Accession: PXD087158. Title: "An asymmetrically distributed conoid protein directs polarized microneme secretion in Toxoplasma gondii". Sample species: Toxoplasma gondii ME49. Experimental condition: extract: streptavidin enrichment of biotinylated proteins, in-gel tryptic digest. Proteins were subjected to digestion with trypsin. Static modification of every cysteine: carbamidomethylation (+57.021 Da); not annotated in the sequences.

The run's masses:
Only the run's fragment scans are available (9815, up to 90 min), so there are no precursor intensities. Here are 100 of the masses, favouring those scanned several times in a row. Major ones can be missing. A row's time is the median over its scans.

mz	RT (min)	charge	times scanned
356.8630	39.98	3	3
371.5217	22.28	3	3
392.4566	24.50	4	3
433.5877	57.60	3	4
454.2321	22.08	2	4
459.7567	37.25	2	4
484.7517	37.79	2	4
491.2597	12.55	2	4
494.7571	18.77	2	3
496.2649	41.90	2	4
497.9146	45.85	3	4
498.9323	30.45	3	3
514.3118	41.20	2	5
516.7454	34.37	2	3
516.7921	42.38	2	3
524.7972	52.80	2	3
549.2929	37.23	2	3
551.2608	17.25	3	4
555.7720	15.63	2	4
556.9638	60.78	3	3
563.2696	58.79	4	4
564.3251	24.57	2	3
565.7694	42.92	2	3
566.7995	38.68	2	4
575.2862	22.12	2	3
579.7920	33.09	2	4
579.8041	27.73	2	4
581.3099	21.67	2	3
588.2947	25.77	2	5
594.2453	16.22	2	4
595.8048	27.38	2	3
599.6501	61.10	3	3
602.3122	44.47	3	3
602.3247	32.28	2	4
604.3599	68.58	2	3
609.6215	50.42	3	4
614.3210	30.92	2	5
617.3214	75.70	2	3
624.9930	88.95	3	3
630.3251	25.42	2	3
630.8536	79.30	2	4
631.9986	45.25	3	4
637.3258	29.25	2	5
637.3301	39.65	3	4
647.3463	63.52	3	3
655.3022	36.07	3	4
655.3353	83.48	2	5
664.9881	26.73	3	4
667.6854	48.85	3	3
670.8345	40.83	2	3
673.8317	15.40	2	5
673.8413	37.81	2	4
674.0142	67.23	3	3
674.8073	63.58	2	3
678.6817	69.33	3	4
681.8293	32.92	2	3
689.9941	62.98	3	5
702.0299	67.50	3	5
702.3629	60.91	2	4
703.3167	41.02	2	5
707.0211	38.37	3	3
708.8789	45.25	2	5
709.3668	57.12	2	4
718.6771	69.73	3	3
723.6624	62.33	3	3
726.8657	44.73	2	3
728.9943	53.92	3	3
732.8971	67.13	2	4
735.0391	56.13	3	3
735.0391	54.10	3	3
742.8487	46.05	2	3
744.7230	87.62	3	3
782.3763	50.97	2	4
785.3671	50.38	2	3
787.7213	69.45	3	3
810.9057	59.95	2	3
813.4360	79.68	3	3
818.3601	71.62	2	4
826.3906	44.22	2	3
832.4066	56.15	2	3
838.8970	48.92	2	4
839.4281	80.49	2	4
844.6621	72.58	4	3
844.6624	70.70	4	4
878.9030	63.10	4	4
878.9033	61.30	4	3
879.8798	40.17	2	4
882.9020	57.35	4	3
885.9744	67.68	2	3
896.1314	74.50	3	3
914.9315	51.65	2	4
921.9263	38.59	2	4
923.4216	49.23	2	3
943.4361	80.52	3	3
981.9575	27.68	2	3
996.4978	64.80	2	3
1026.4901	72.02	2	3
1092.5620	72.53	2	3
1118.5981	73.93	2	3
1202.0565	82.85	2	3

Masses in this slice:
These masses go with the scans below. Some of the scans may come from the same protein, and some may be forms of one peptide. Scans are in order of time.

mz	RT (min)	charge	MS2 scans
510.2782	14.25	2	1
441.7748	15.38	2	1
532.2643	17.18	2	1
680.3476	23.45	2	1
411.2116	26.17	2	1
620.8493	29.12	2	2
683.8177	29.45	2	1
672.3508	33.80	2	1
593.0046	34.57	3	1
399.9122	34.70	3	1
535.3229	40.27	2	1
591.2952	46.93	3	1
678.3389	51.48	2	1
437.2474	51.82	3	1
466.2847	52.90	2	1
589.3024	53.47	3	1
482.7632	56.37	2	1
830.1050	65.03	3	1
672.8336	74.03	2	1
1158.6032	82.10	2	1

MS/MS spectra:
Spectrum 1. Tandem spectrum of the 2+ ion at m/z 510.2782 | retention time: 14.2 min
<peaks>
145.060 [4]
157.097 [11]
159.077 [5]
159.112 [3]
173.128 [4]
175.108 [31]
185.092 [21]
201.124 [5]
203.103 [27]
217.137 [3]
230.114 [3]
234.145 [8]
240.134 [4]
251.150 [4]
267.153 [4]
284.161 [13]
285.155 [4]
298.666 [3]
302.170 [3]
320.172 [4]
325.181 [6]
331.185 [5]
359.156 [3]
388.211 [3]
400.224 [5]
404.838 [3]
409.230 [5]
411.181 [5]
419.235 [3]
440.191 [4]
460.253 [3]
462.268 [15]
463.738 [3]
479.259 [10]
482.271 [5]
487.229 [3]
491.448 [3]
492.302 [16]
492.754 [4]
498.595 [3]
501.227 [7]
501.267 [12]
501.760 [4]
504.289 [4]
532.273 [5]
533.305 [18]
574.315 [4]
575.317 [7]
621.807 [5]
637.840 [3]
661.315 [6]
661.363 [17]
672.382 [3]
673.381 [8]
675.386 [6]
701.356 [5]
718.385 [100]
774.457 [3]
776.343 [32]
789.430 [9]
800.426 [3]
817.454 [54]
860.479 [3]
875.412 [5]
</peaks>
Proposed sequence: TTVGQASSIR
Match probability: 99%
Explained peaks: {"y7": 718.39, "y8": 817.45, "a2": 175.11, "b2": 203.10, "b2-H2O": 185.09, "y5": 533.31, "y6": 661.36, "y4": 462.27, "b3-H2O": 284.16, "VG internal": 157.10, "TV internal": 201.12, "AS internal": 159.08, "y8-H2O²⁺": 400.22, "y7-NH3": 701.36, "y8²⁺": 409.23, "y6²⁺": 331.19, "VGQ internal": 285.16, "TV-CO internal": 173.13, "y5²⁺": 267.15, "precursor-NH3²⁺": 501.76, "b3": 302.17, "y8-NH3": 800.43}
Likely co-fragmented peptide: SGVDEEVER [z=2] - b2 145.06, b4 359.16, y4 532.27, y5 661.32, y6 776.34, y7 875.41

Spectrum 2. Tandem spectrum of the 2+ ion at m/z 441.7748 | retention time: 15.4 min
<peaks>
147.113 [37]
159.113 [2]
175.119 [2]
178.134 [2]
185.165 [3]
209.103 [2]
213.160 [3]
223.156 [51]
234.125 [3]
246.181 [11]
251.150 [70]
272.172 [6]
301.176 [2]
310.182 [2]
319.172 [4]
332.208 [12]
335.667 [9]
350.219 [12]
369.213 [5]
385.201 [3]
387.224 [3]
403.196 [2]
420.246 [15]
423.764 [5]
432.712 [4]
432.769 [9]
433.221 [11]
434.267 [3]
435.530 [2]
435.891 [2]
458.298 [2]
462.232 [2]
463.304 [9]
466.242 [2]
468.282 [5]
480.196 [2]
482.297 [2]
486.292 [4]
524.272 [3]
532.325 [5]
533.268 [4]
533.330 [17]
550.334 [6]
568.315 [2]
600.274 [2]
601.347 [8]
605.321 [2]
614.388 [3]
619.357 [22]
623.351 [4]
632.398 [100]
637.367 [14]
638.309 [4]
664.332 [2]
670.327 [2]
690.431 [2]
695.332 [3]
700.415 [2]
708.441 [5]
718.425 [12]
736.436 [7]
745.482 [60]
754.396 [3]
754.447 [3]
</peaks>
Proposed sequence: HLVISSVK
Match probability: 99%
Explained peaks: {"y6": 632.40, "b2": 251.15, "y7": 745.48, "a2": 223.16, "y1": 147.11, "b6-H2O": 619.36, "y5": 533.33, "y4": 420.25, "b6": 637.37, "b3-H2O": 332.21, "b7-H2O": 718.43, "b3": 350.22, "y2": 246.18, "precursor-H2O²⁺": 432.77, "b4": 463.30, "b7": 736.44, "b5": 550.33, "b5-H2O": 532.33, "a7": 708.44, "LV-CO internal": 185.17, "LV internal": 213.16, "VISS internal": 387.22, "y6-H2O": 614.39, "b6-H2O²⁺": 310.18}

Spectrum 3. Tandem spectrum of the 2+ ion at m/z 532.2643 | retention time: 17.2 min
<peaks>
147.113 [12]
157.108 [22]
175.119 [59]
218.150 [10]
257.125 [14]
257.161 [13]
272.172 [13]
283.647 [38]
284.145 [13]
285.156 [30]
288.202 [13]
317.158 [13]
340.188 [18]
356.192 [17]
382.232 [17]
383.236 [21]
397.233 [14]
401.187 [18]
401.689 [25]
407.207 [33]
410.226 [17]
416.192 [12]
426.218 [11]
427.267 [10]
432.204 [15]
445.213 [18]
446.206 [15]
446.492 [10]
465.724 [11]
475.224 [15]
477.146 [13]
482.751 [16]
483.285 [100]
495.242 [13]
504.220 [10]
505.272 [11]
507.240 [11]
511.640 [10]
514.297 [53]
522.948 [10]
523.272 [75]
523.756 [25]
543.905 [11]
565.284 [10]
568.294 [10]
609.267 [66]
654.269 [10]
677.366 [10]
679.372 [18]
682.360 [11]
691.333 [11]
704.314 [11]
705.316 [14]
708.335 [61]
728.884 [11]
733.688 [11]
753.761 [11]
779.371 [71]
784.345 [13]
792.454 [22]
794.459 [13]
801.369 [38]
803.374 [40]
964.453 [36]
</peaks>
Proposed sequence: VGQAVSDMTR
Match probability: 99%
Explained peaks: {"y7": 779.37, "y5": 609.27, "y6": 708.34, "y1": 175.12, "y9": 964.45, "y3": 407.21, "b3": 285.16, "precursor-NH3²⁺": 523.76, "y1-H2O": 157.11, "y8-H2O²⁺": 445.21, "b4": 356.19, "GQA internal": 257.13, "a3": 257.16, "y4-H2O": 504.22}

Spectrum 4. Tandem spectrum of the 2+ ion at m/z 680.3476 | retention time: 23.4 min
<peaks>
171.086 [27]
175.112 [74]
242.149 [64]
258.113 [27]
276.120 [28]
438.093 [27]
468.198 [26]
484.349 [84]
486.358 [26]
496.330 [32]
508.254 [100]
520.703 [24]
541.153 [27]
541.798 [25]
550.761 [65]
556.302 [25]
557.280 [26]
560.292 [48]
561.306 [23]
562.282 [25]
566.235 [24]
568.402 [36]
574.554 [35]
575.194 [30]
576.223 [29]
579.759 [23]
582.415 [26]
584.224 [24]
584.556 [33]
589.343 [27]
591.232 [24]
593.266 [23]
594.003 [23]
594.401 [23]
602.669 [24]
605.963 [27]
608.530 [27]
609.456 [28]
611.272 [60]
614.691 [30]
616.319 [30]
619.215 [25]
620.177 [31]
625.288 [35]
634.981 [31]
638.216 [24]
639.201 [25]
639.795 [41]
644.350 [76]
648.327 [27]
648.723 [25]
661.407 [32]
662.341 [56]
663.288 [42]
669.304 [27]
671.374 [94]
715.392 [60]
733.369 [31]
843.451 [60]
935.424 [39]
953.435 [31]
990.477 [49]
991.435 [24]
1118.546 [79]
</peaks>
Proposed sequence: LQQM[+15.9949]QACPVLR
Match probability: 99%
Explained peaks: {"y9": 1118.55, "y5": 644.35, "b2": 242.15, "y7": 843.45, "y6": 715.39, "y8": 990.48}

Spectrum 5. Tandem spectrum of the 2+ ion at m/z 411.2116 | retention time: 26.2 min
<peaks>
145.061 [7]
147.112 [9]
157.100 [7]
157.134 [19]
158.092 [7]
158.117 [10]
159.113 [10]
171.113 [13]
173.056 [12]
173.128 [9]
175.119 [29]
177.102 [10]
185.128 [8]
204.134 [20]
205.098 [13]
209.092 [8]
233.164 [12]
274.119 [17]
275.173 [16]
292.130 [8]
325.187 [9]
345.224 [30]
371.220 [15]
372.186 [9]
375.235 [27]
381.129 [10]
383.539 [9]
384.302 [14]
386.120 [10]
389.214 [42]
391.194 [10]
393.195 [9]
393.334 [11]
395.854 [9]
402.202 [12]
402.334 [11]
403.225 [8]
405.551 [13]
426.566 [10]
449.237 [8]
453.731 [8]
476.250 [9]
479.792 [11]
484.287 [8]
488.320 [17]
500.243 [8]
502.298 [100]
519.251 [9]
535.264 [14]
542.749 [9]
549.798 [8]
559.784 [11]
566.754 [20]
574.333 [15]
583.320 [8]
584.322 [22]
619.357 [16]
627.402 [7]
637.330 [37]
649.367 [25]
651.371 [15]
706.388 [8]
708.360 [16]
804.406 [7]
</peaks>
Proposed sequence: DGFLNAGK
Match probability: 99%
Explained peaks: {"y5": 502.30, "y4": 389.21, "y6": 649.37, "y2": 204.13, "y3": 275.17, "precursor-H2O²⁺": 402.20, "b2": 173.06, "y1": 147.11, "y4-NH3": 372.19, "y6²⁺": 325.19, "a3": 292.13, "y7": 706.39, "a2": 145.06}

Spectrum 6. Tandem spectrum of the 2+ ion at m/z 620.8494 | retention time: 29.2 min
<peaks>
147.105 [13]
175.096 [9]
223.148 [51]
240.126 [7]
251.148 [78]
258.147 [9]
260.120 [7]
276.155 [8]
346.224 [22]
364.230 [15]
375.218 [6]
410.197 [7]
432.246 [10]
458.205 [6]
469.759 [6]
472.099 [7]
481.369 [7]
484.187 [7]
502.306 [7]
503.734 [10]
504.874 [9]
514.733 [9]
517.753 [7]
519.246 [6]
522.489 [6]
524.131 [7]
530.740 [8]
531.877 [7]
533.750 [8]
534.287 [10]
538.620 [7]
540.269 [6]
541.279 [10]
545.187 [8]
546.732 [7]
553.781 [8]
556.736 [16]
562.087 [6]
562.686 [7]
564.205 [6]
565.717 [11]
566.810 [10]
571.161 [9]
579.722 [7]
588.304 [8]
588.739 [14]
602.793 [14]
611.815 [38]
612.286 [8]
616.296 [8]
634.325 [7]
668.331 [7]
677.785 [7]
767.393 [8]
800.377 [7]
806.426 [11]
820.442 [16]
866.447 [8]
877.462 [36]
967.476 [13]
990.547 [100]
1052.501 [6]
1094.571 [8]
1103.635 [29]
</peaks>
Proposed sequence: HLLASSLSGVEK
Match probability: 99%
Explained peaks: {"y10": 990.55, "b2": 251.15, "y9": 877.46, "y11": 1103.64, "b3-H2O": 346.22, "b3": 364.23, "y8": 806.43, "y4": 432.25, "y2-H2O": 258.15, "y2": 276.16, "b11": 1094.57, "y3": 375.22}

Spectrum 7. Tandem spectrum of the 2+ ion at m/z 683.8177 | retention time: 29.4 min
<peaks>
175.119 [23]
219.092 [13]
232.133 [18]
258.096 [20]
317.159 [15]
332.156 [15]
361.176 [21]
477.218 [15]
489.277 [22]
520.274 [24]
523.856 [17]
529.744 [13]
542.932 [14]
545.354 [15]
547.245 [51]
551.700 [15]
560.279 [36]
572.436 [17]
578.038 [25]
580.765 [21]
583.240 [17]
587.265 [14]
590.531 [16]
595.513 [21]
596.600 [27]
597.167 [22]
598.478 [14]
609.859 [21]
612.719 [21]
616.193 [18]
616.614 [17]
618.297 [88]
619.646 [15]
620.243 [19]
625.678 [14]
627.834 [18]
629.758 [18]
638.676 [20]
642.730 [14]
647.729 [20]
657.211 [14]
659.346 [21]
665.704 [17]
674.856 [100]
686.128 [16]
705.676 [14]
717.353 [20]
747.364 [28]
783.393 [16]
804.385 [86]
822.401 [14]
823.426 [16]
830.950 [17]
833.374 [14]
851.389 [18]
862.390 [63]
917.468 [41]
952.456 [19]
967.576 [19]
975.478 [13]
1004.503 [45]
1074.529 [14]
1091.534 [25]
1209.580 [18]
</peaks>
Proposed sequence: GSMSSLSVAGEEGR
Match probability: 99%
Explained peaks: {"y8": 804.39, "y5": 547.25, "y10": 1004.50, "y9": 917.47, "y11": 1091.53, "y1": 175.12, "y7": 717.35}

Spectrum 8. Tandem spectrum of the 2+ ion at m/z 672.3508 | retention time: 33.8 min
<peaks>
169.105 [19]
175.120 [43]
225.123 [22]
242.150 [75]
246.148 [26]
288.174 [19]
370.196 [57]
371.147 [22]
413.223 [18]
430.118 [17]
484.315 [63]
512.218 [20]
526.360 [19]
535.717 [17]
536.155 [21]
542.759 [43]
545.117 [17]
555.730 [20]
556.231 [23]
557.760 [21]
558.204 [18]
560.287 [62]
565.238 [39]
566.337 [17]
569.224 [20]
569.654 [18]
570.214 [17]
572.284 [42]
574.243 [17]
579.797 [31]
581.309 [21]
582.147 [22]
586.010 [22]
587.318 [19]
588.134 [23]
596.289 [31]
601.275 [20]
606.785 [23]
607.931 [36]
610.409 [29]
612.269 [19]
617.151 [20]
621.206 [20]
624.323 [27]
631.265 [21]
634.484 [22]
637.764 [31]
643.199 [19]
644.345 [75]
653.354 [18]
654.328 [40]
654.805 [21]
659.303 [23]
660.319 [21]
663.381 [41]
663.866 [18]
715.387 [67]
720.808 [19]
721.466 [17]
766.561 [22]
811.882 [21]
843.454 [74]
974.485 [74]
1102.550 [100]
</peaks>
Relative to scan 4, the neutral mass is about 15.99 Da lighter. Recurring here: that scan's b2, y5, y6 and y7. Shifted by that mass: scan 4's y8 to 974.49, y9 to 1102.55.
Proposed sequence: LQQMQACPVLR
Match probability: 99%
Explained peaks: {"y9": 1102.55, "b2": 242.15, "y5": 644.35, "y7": 843.45, "y8": 974.49, "y6": 715.39, "y4": 484.32, "y1": 175.12, "b2-NH3": 225.12, "b5-NH3": 612.27}

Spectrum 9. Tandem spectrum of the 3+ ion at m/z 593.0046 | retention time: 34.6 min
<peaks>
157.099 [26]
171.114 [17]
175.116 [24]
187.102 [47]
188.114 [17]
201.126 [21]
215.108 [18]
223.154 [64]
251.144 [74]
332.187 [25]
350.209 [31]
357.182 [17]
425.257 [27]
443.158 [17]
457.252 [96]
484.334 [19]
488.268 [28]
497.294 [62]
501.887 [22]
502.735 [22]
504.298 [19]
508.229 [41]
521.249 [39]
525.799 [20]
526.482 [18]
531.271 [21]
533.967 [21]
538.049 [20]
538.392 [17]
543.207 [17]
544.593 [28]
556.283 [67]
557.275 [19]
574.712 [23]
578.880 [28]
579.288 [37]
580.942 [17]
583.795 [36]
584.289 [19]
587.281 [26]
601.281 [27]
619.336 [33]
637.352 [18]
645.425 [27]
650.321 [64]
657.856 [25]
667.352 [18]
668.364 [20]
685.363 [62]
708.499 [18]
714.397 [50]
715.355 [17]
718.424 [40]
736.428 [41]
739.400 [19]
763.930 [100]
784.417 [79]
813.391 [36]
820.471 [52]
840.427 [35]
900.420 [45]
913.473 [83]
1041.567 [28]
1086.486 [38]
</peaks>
Proposed sequence: HLVISSVKEVEVPQGR
Match probability: 99%
Explained peaks: {"y14²⁺": 763.93, "y4": 457.25, "y8": 913.47, "a2": 223.15, "b9²⁺": 497.29, "y6": 685.36, "y15²⁺": 820.47, "y13²⁺": 714.40, "b7": 736.43, "b7-H2O": 718.42, "y9": 1041.57, "y12²⁺": 657.86, "y6-H2O": 667.35}
Likely co-fragmented peptide: VGESYAAFADR [z=2] - y5 579.29, y6 650.32, y7 813.39, y8 900.42, y10 1086.49

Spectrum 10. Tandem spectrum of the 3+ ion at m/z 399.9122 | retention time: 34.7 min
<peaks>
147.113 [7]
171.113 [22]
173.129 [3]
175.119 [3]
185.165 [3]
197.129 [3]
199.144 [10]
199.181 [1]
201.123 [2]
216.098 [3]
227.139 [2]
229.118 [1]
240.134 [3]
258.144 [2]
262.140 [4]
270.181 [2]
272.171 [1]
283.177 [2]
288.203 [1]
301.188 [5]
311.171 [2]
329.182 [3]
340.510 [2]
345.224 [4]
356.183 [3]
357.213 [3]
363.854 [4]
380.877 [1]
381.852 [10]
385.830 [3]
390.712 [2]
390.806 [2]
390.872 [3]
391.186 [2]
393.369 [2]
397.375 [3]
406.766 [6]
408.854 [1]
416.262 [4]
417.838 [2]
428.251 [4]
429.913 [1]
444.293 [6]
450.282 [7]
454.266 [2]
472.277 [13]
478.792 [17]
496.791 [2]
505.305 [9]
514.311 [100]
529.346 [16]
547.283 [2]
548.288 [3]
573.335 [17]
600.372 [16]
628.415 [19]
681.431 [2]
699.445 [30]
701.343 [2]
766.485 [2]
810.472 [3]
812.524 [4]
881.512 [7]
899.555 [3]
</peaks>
Proposed sequence: GLAGSLVKPLDK
Match probability: 99%
Explained peaks: {"y10²⁺": 514.31, "y6": 699.45, "b2": 171.11, "y9²⁺": 478.79, "y5": 600.37, "y4": 472.28, "y10-H2O²⁺": 505.31, "y1": 147.11, "y8²⁺": 450.28, "y7²⁺": 406.77, "y2": 262.14, "y7": 812.52, "y3-H2O": 357.21, "SL-CO internal": 173.13, "GSL-H2O internal": 240.13, "LAGS internal": 329.18, "y8": 899.56, "AGS internal": 216.10, "SL internal": 201.12, "y4-H2O": 454.27, "GSL internal": 258.14, "y6-H2O": 681.43, "LD internal": 229.12}

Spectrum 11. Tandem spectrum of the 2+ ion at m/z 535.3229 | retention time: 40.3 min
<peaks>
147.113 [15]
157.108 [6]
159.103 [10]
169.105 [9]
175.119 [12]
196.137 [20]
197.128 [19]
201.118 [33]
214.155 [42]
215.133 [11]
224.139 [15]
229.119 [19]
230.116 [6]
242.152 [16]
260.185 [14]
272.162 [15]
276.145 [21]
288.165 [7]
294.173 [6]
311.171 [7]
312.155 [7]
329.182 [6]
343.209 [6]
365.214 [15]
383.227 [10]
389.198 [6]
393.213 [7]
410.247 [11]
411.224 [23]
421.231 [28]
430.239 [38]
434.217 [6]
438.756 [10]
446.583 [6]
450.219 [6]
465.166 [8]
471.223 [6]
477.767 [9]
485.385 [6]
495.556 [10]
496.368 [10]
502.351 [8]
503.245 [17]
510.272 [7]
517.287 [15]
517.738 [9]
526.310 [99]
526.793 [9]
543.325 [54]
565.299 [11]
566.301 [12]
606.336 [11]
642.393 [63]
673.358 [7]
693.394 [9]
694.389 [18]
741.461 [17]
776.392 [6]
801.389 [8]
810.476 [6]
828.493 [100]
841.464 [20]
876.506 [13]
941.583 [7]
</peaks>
Proposed sequence: QLSVVISAPR
Match probability: 99%
Explained peaks: {"y8": 828.49, "y6": 642.39, "y5": 543.33, "a2": 214.16, "y4": 430.24, "b4-NH3": 411.22, "y7": 741.46, "b2": 242.15, "ISA internal": 272.16, "b2-H2O": 224.14, "y1": 175.12, "b3-H2O": 311.17, "b3-NH3": 312.16, "y9": 941.58, "y1-H2O": 157.11, "y3": 343.21, "b3": 329.18, "y8-H2O": 810.48}

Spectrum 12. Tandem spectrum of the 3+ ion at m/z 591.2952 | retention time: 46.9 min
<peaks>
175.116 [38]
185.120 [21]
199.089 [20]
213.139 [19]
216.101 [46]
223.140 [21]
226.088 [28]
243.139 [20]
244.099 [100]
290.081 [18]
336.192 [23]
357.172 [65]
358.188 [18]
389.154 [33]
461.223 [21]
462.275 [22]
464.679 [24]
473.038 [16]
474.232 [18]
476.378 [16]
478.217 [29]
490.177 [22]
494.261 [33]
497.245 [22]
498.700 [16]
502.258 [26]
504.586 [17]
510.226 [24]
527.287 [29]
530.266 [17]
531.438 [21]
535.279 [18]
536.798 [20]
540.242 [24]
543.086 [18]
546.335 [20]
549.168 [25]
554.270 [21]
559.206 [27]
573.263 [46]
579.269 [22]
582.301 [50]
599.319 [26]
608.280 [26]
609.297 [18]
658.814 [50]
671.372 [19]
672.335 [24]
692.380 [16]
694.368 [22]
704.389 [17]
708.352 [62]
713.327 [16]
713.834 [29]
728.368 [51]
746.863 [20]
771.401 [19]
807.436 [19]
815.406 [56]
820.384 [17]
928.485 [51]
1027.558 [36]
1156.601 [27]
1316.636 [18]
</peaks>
Proposed sequence: NELVCEVLSPHPSYK
Match probability: 99%
Explained peaks: {"b3": 357.17, "y12²⁺": 708.35, "y7": 815.41, "y8": 928.49, "y6": 728.37, "y11²⁺": 658.81, "a2": 216.10, "y9": 1027.56, "y4": 494.26, "y10": 1156.60, "y11": 1316.64}

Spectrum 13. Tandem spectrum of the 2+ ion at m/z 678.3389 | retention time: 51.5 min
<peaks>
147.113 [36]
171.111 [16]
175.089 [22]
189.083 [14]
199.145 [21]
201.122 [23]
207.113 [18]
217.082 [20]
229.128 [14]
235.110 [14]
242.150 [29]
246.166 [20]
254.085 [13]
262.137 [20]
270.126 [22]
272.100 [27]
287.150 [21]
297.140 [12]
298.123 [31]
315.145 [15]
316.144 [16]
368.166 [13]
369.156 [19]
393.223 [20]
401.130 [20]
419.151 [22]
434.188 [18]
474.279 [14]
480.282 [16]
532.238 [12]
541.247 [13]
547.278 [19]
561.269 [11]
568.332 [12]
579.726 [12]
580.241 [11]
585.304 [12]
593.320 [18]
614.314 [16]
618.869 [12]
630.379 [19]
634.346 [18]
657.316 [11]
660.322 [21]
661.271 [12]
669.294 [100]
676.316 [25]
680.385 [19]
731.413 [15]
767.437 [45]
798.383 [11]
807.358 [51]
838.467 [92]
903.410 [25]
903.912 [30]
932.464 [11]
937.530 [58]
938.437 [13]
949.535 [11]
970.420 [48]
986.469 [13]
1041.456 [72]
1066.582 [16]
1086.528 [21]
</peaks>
Proposed sequence: DSSEVASSLSFVK
Match probability: 99%
Explained peaks: {"y8": 838.47, "y9": 937.53, "y7": 767.44, "y1": 147.11, "b4-H2O": 401.13, "y6": 680.39, "y10": 1066.58, "y4": 480.28}

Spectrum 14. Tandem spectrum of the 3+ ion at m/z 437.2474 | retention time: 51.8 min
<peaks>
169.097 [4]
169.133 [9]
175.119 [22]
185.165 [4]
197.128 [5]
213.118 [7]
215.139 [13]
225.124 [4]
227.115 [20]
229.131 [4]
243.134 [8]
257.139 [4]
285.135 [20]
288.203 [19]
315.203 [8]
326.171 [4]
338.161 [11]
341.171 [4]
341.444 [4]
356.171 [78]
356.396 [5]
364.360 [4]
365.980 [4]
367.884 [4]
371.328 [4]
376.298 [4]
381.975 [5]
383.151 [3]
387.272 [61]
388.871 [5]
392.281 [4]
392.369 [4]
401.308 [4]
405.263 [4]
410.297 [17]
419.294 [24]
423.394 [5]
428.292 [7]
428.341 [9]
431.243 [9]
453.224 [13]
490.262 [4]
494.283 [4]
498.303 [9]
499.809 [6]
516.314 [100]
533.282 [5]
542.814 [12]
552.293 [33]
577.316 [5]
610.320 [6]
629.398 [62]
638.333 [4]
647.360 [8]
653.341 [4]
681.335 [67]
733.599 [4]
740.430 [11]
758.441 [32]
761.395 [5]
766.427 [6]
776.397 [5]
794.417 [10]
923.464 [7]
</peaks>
Proposed sequence: HFAPVELEVLR
Match probability: 99%
Explained peaks: {"y4": 516.31, "b3": 356.17, "b6": 681.34, "y5": 629.40, "y3": 387.27, "b5": 552.29, "y6": 758.44, "y1": 175.12, "b2": 285.14, "b4²⁺": 227.12, "y2": 288.20, "b4": 453.22, "EL-CO internal": 215.14, "y6-H2O": 740.43, "b3-H2O": 338.16, "b7": 794.42, "precursor-H2O³⁺": 431.24, "y4-H2O": 498.30, "PV-CO internal": 169.13, "EL internal": 243.13, "y5²⁺": 315.20, "b8": 923.46, "a7": 766.43, "PV internal": 197.13, "EL-H2O internal": 225.12, "a6": 653.34, "PVE internal": 326.17, "AP internal": 169.10, "a2": 257.14, "b6²⁺": 341.17}

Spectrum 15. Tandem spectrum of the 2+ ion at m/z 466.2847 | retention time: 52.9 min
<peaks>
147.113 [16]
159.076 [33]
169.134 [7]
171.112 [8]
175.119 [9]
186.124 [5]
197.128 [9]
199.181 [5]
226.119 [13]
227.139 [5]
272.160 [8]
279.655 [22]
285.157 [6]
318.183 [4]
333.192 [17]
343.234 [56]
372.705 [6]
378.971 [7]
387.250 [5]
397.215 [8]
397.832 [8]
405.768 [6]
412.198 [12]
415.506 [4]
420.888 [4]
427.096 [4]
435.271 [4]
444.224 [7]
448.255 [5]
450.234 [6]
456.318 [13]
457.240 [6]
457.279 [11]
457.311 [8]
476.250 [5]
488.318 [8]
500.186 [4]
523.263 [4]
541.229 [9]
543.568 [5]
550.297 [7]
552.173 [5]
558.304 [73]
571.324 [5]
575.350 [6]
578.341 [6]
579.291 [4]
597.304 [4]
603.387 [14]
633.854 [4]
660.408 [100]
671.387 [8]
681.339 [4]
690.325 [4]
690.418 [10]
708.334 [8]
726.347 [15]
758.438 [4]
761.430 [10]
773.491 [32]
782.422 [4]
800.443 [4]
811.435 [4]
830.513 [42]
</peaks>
Proposed sequence: TGLGFLPVK
Match probability: 99%
Explained peaks: {"y6": 660.41, "y3": 343.23, "y8": 830.51, "b2": 159.08, "y7": 773.49, "y1": 147.11, "y5": 603.39, "y4": 456.32, "precursor-H2O²⁺": 457.28, "PV internal": 197.13, "b3": 272.16, "GL internal": 171.11, "PV-CO internal": 169.13, "a5": 448.26, "y7²⁺": 387.25, "b5": 476.25, "b6-H2O": 571.32, "LGF internal": 318.18}

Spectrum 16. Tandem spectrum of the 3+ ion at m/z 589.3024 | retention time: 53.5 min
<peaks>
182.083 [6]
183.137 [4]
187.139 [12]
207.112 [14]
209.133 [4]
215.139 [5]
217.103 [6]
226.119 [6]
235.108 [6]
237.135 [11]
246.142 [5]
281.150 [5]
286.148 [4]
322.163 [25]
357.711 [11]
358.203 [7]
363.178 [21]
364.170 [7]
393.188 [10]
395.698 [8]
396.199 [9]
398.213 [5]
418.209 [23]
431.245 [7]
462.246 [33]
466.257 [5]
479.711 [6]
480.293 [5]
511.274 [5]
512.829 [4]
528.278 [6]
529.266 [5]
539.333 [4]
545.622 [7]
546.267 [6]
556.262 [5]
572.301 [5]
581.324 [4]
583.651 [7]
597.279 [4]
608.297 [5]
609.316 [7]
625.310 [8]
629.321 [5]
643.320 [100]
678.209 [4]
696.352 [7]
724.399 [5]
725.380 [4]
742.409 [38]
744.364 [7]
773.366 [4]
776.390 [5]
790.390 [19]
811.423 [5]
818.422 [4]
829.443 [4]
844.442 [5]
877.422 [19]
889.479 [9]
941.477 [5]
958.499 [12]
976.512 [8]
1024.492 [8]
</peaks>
Proposed sequence: LTNKDAVFSFPQHVY
Match probability: 99%
Explained peaks: {"y5": 643.32, "b7": 742.41, "PQHV internal": 462.25, "y5²⁺": 322.16, "y3": 418.21, "PQH internal": 363.18, "y7": 877.42, "y6": 790.39, "FS-CO internal": 207.11, "b9-H2O": 958.50, "HV internal": 237.14, "b8": 889.48, "b9": 976.51, "y8": 1024.49, "y6²⁺": 395.70, "FS internal": 235.11, "y1": 182.08, "PQ internal": 226.12, "y4": 546.27, "y2": 281.15, "y13²⁺": 776.39, "b2": 215.14, "b5": 572.30, "b7-H2O": 724.40, "y6-NH3": 773.37, "b7-NH3": 725.38}

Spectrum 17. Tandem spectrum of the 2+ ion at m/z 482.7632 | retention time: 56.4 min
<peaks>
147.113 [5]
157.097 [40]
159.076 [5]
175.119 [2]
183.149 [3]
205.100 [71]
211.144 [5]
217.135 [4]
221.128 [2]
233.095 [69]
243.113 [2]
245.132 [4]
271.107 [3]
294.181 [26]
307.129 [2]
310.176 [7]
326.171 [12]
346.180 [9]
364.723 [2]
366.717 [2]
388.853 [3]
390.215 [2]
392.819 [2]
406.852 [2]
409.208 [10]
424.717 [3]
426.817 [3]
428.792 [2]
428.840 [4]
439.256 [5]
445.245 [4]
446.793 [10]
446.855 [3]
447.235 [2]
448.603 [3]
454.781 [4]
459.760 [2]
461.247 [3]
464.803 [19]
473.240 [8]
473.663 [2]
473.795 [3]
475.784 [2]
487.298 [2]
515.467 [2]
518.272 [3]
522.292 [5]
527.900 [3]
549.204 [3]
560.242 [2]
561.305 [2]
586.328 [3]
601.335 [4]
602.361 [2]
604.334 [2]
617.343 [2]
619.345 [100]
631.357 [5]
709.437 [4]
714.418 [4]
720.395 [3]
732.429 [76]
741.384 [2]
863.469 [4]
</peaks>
Proposed sequence: TMLPLDFK
Match probability: 99%
Explained peaks: {"y5": 619.35, "y6": 732.43, "a2": 205.10, "b2": 233.10, "y2": 294.18, "PLD internal": 326.17, "y3": 409.21, "b3": 346.18, "PLDF internal": 473.24, "y5²⁺": 310.18, "y4": 522.29, "y1": 147.11, "LP internal": 211.14, "LPLD internal": 439.26, "ML-CO internal": 217.14, "ML internal": 245.13, "y7": 863.47, "y6-H2O": 714.42, "y5-H2O": 601.34, "LP-CO internal": 183.15, "y6²⁺": 366.72}

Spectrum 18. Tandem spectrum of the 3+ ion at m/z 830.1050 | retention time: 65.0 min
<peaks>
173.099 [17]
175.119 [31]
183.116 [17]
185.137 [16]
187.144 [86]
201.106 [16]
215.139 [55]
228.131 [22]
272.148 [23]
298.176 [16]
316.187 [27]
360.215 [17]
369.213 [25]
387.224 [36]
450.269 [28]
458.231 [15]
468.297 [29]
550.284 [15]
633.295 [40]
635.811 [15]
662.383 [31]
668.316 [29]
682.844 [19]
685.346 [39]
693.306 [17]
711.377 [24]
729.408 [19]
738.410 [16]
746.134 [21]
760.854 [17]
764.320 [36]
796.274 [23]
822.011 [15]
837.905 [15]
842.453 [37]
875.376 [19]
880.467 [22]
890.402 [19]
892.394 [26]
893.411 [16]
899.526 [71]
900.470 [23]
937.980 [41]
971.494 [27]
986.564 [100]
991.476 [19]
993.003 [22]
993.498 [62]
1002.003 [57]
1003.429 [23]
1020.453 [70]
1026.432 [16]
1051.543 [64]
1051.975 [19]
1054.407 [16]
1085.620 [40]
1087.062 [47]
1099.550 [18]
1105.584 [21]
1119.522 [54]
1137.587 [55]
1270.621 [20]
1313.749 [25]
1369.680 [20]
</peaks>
Proposed sequence: TLTAVQDGM[+15.9949]LEDIVSPTEIVGKR
Match probability: 99%
Explained peaks: {"y9": 986.56, "a2": 187.14, "y8": 899.53, "y19²⁺": 1051.54, "y18-NH3²⁺": 993.50, "y18²⁺": 1002.00, "b2": 215.14, "y21²⁺": 1137.59, "y20²⁺": 1087.06, "y17²⁺": 937.98, "b4": 387.22, "y1": 175.12, "y8²⁺": 450.27, "b3": 316.19, "y12": 1313.75, "b4-H2O": 369.21, "y16²⁺": 880.47, "y18-H2O²⁺": 993.00, "y21-CH4SO²⁺": 1105.58, "b3-H2O": 298.18}
Likely co-fragmented peptide: SRVDVWVEGAGNVVQQMGQDASR [z=3] - y6 633.30, b7 842.45, y8 892.39, b8 971.49, y9 1020.45, b10 1099.55, y10 1119.52, b12 1270.62, b13 1369.68

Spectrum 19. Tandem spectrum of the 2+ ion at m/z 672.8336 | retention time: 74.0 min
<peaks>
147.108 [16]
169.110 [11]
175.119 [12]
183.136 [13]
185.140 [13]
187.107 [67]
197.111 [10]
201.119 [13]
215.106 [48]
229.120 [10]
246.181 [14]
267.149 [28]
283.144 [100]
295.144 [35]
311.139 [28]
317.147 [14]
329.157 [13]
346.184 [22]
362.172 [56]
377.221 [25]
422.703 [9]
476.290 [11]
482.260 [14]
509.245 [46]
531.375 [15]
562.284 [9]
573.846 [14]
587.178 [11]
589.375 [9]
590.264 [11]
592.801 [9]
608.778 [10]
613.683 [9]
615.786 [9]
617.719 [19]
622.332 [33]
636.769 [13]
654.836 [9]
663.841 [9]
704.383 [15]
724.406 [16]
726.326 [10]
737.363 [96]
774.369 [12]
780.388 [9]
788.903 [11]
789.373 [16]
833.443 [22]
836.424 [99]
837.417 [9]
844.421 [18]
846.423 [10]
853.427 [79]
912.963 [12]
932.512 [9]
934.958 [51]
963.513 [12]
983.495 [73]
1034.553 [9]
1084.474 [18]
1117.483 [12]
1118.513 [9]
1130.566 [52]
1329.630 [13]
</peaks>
Proposed sequence: DVFFVDLYGNR
Match probability: 99%
Explained peaks: {"b7": 836.42, "y6": 737.36, "y8": 983.50, "a2": 187.11, "b3": 362.17, "y9": 1130.57, "b2": 215.11, "b4": 509.25, "FF internal": 295.14, "y5": 622.33, "FF-CO internal": 267.15, "y3": 346.18, "y3-NH3": 329.16, "y1": 175.12, "DL internal": 229.12}

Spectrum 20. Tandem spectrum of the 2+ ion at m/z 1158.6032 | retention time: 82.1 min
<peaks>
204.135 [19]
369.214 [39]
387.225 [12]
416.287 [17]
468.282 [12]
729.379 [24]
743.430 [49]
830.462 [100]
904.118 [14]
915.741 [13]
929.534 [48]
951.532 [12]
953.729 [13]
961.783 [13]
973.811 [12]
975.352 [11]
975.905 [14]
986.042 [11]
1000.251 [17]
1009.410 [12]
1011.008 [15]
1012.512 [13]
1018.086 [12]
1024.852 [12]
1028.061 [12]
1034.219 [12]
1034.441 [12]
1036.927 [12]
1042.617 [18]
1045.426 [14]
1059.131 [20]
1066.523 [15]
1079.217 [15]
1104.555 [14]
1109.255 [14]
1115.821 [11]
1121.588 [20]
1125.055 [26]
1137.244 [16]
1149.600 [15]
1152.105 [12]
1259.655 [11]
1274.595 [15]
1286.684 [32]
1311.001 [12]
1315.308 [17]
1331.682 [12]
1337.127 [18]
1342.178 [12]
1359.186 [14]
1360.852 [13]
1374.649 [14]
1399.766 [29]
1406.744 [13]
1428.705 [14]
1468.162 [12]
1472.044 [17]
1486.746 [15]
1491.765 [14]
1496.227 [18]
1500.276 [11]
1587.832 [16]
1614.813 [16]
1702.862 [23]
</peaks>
Proposed sequence: TLTAVQDGMLEDIVSPTEIVGK
Match probability: 99%
Explained peaks: {"y8": 830.46, "y7": 743.43, "y9": 929.53, "b4-H2O": 369.21, "y12": 1286.68, "y13": 1399.77, "b7": 729.38, "y16": 1702.86, "y2": 204.14, "y10": 1042.62, "y4": 416.29, "y15": 1587.83, "precursor-H2O²⁺": 1149.60, "b12": 1274.60, "b14": 1486.75, "b10-H2O": 1012.51, "b4": 387.23, "b5-H2O": 468.28}

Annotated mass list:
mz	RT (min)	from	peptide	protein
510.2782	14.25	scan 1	TTVGQASSIR	Chorein N-terminal domain-containing protein (S8F0C5)
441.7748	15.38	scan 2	HLVISSVK	RPS7
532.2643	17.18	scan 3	VGQAVSDMTR	Chorein N-terminal domain-containing protein (S8F0C5)
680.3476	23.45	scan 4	LQQM[+15.9949]QACPVLR	Chorein N-terminal domain-containing protein (S8F0C5)
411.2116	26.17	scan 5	DGFLNAGK	Chorein N-terminal domain-containing protein (S8F0C5)
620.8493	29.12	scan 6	HLLASSLSGVEK	Chorein N-terminal domain-containing protein (S8F0C5)
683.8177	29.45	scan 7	GSMSSLSVAGEEGR	Chorein N-terminal domain-containing protein (S8F0C5)
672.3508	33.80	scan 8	LQQMQACPVLR	Chorein N-terminal domain-containing protein (S8F0C5)
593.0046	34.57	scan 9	HLVISSVKEVEVPQGR	RPS7
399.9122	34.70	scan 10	GLAGSLVKPLDK	Chorein N-terminal domain-containing protein (S8F0C5)
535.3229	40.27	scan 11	QLSVVISAPR	Chorein N-terminal domain-containing protein (S8F0C5)
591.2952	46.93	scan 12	NELVCEVLSPHPSYK	Chorein N-terminal domain-containing protein (S8F0C5)
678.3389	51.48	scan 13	DSSEVASSLSFVK	Chorein N-terminal domain-containing protein (S8F0C5)
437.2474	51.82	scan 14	HFAPVELEVLR	Chorein N-terminal domain-containing protein (S8F0C5)
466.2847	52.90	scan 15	TGLGFLPVK	Chorein N-terminal domain-containing protein (S8F0C5)
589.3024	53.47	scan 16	LTNKDAVFSFPQHVY	RPS7
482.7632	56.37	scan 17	TMLPLDFK	RPS7
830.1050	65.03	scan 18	TLTAVQDGM[+15.9949]LEDIVSPTEIVGKR	RPS7
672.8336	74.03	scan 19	DVFFVDLYGNR	Chorein N-terminal domain-containing protein (S8F0C5)
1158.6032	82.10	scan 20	TLTAVQDGMLEDIVSPTEIVGK	RPS7

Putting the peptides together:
- Scans 1, 3, 4, 5, 6, 7, 8, 10, 11, 12, 13, 14, 15 and 19: 13 peptides of Chorein N-terminal domain-containing protein (TGME49_291180, S8F0C5). These scans cover residues 3666-3675, 3786-3800, 4184-4206, 4264-4287, 4290-4299, 4305-4313, 5029-5036, 5071-5092, 5172-5182 and 5270-5283 of its 5354 residues.
- Scans 2, 9, 16, 17, 18 and 20: 6 peptides of 40S ribosomal protein S7 (RPS7, A0A125YZ19). These scans cover residues 44-59, 102-109, 121-143 and 182-196 of its 196 residues.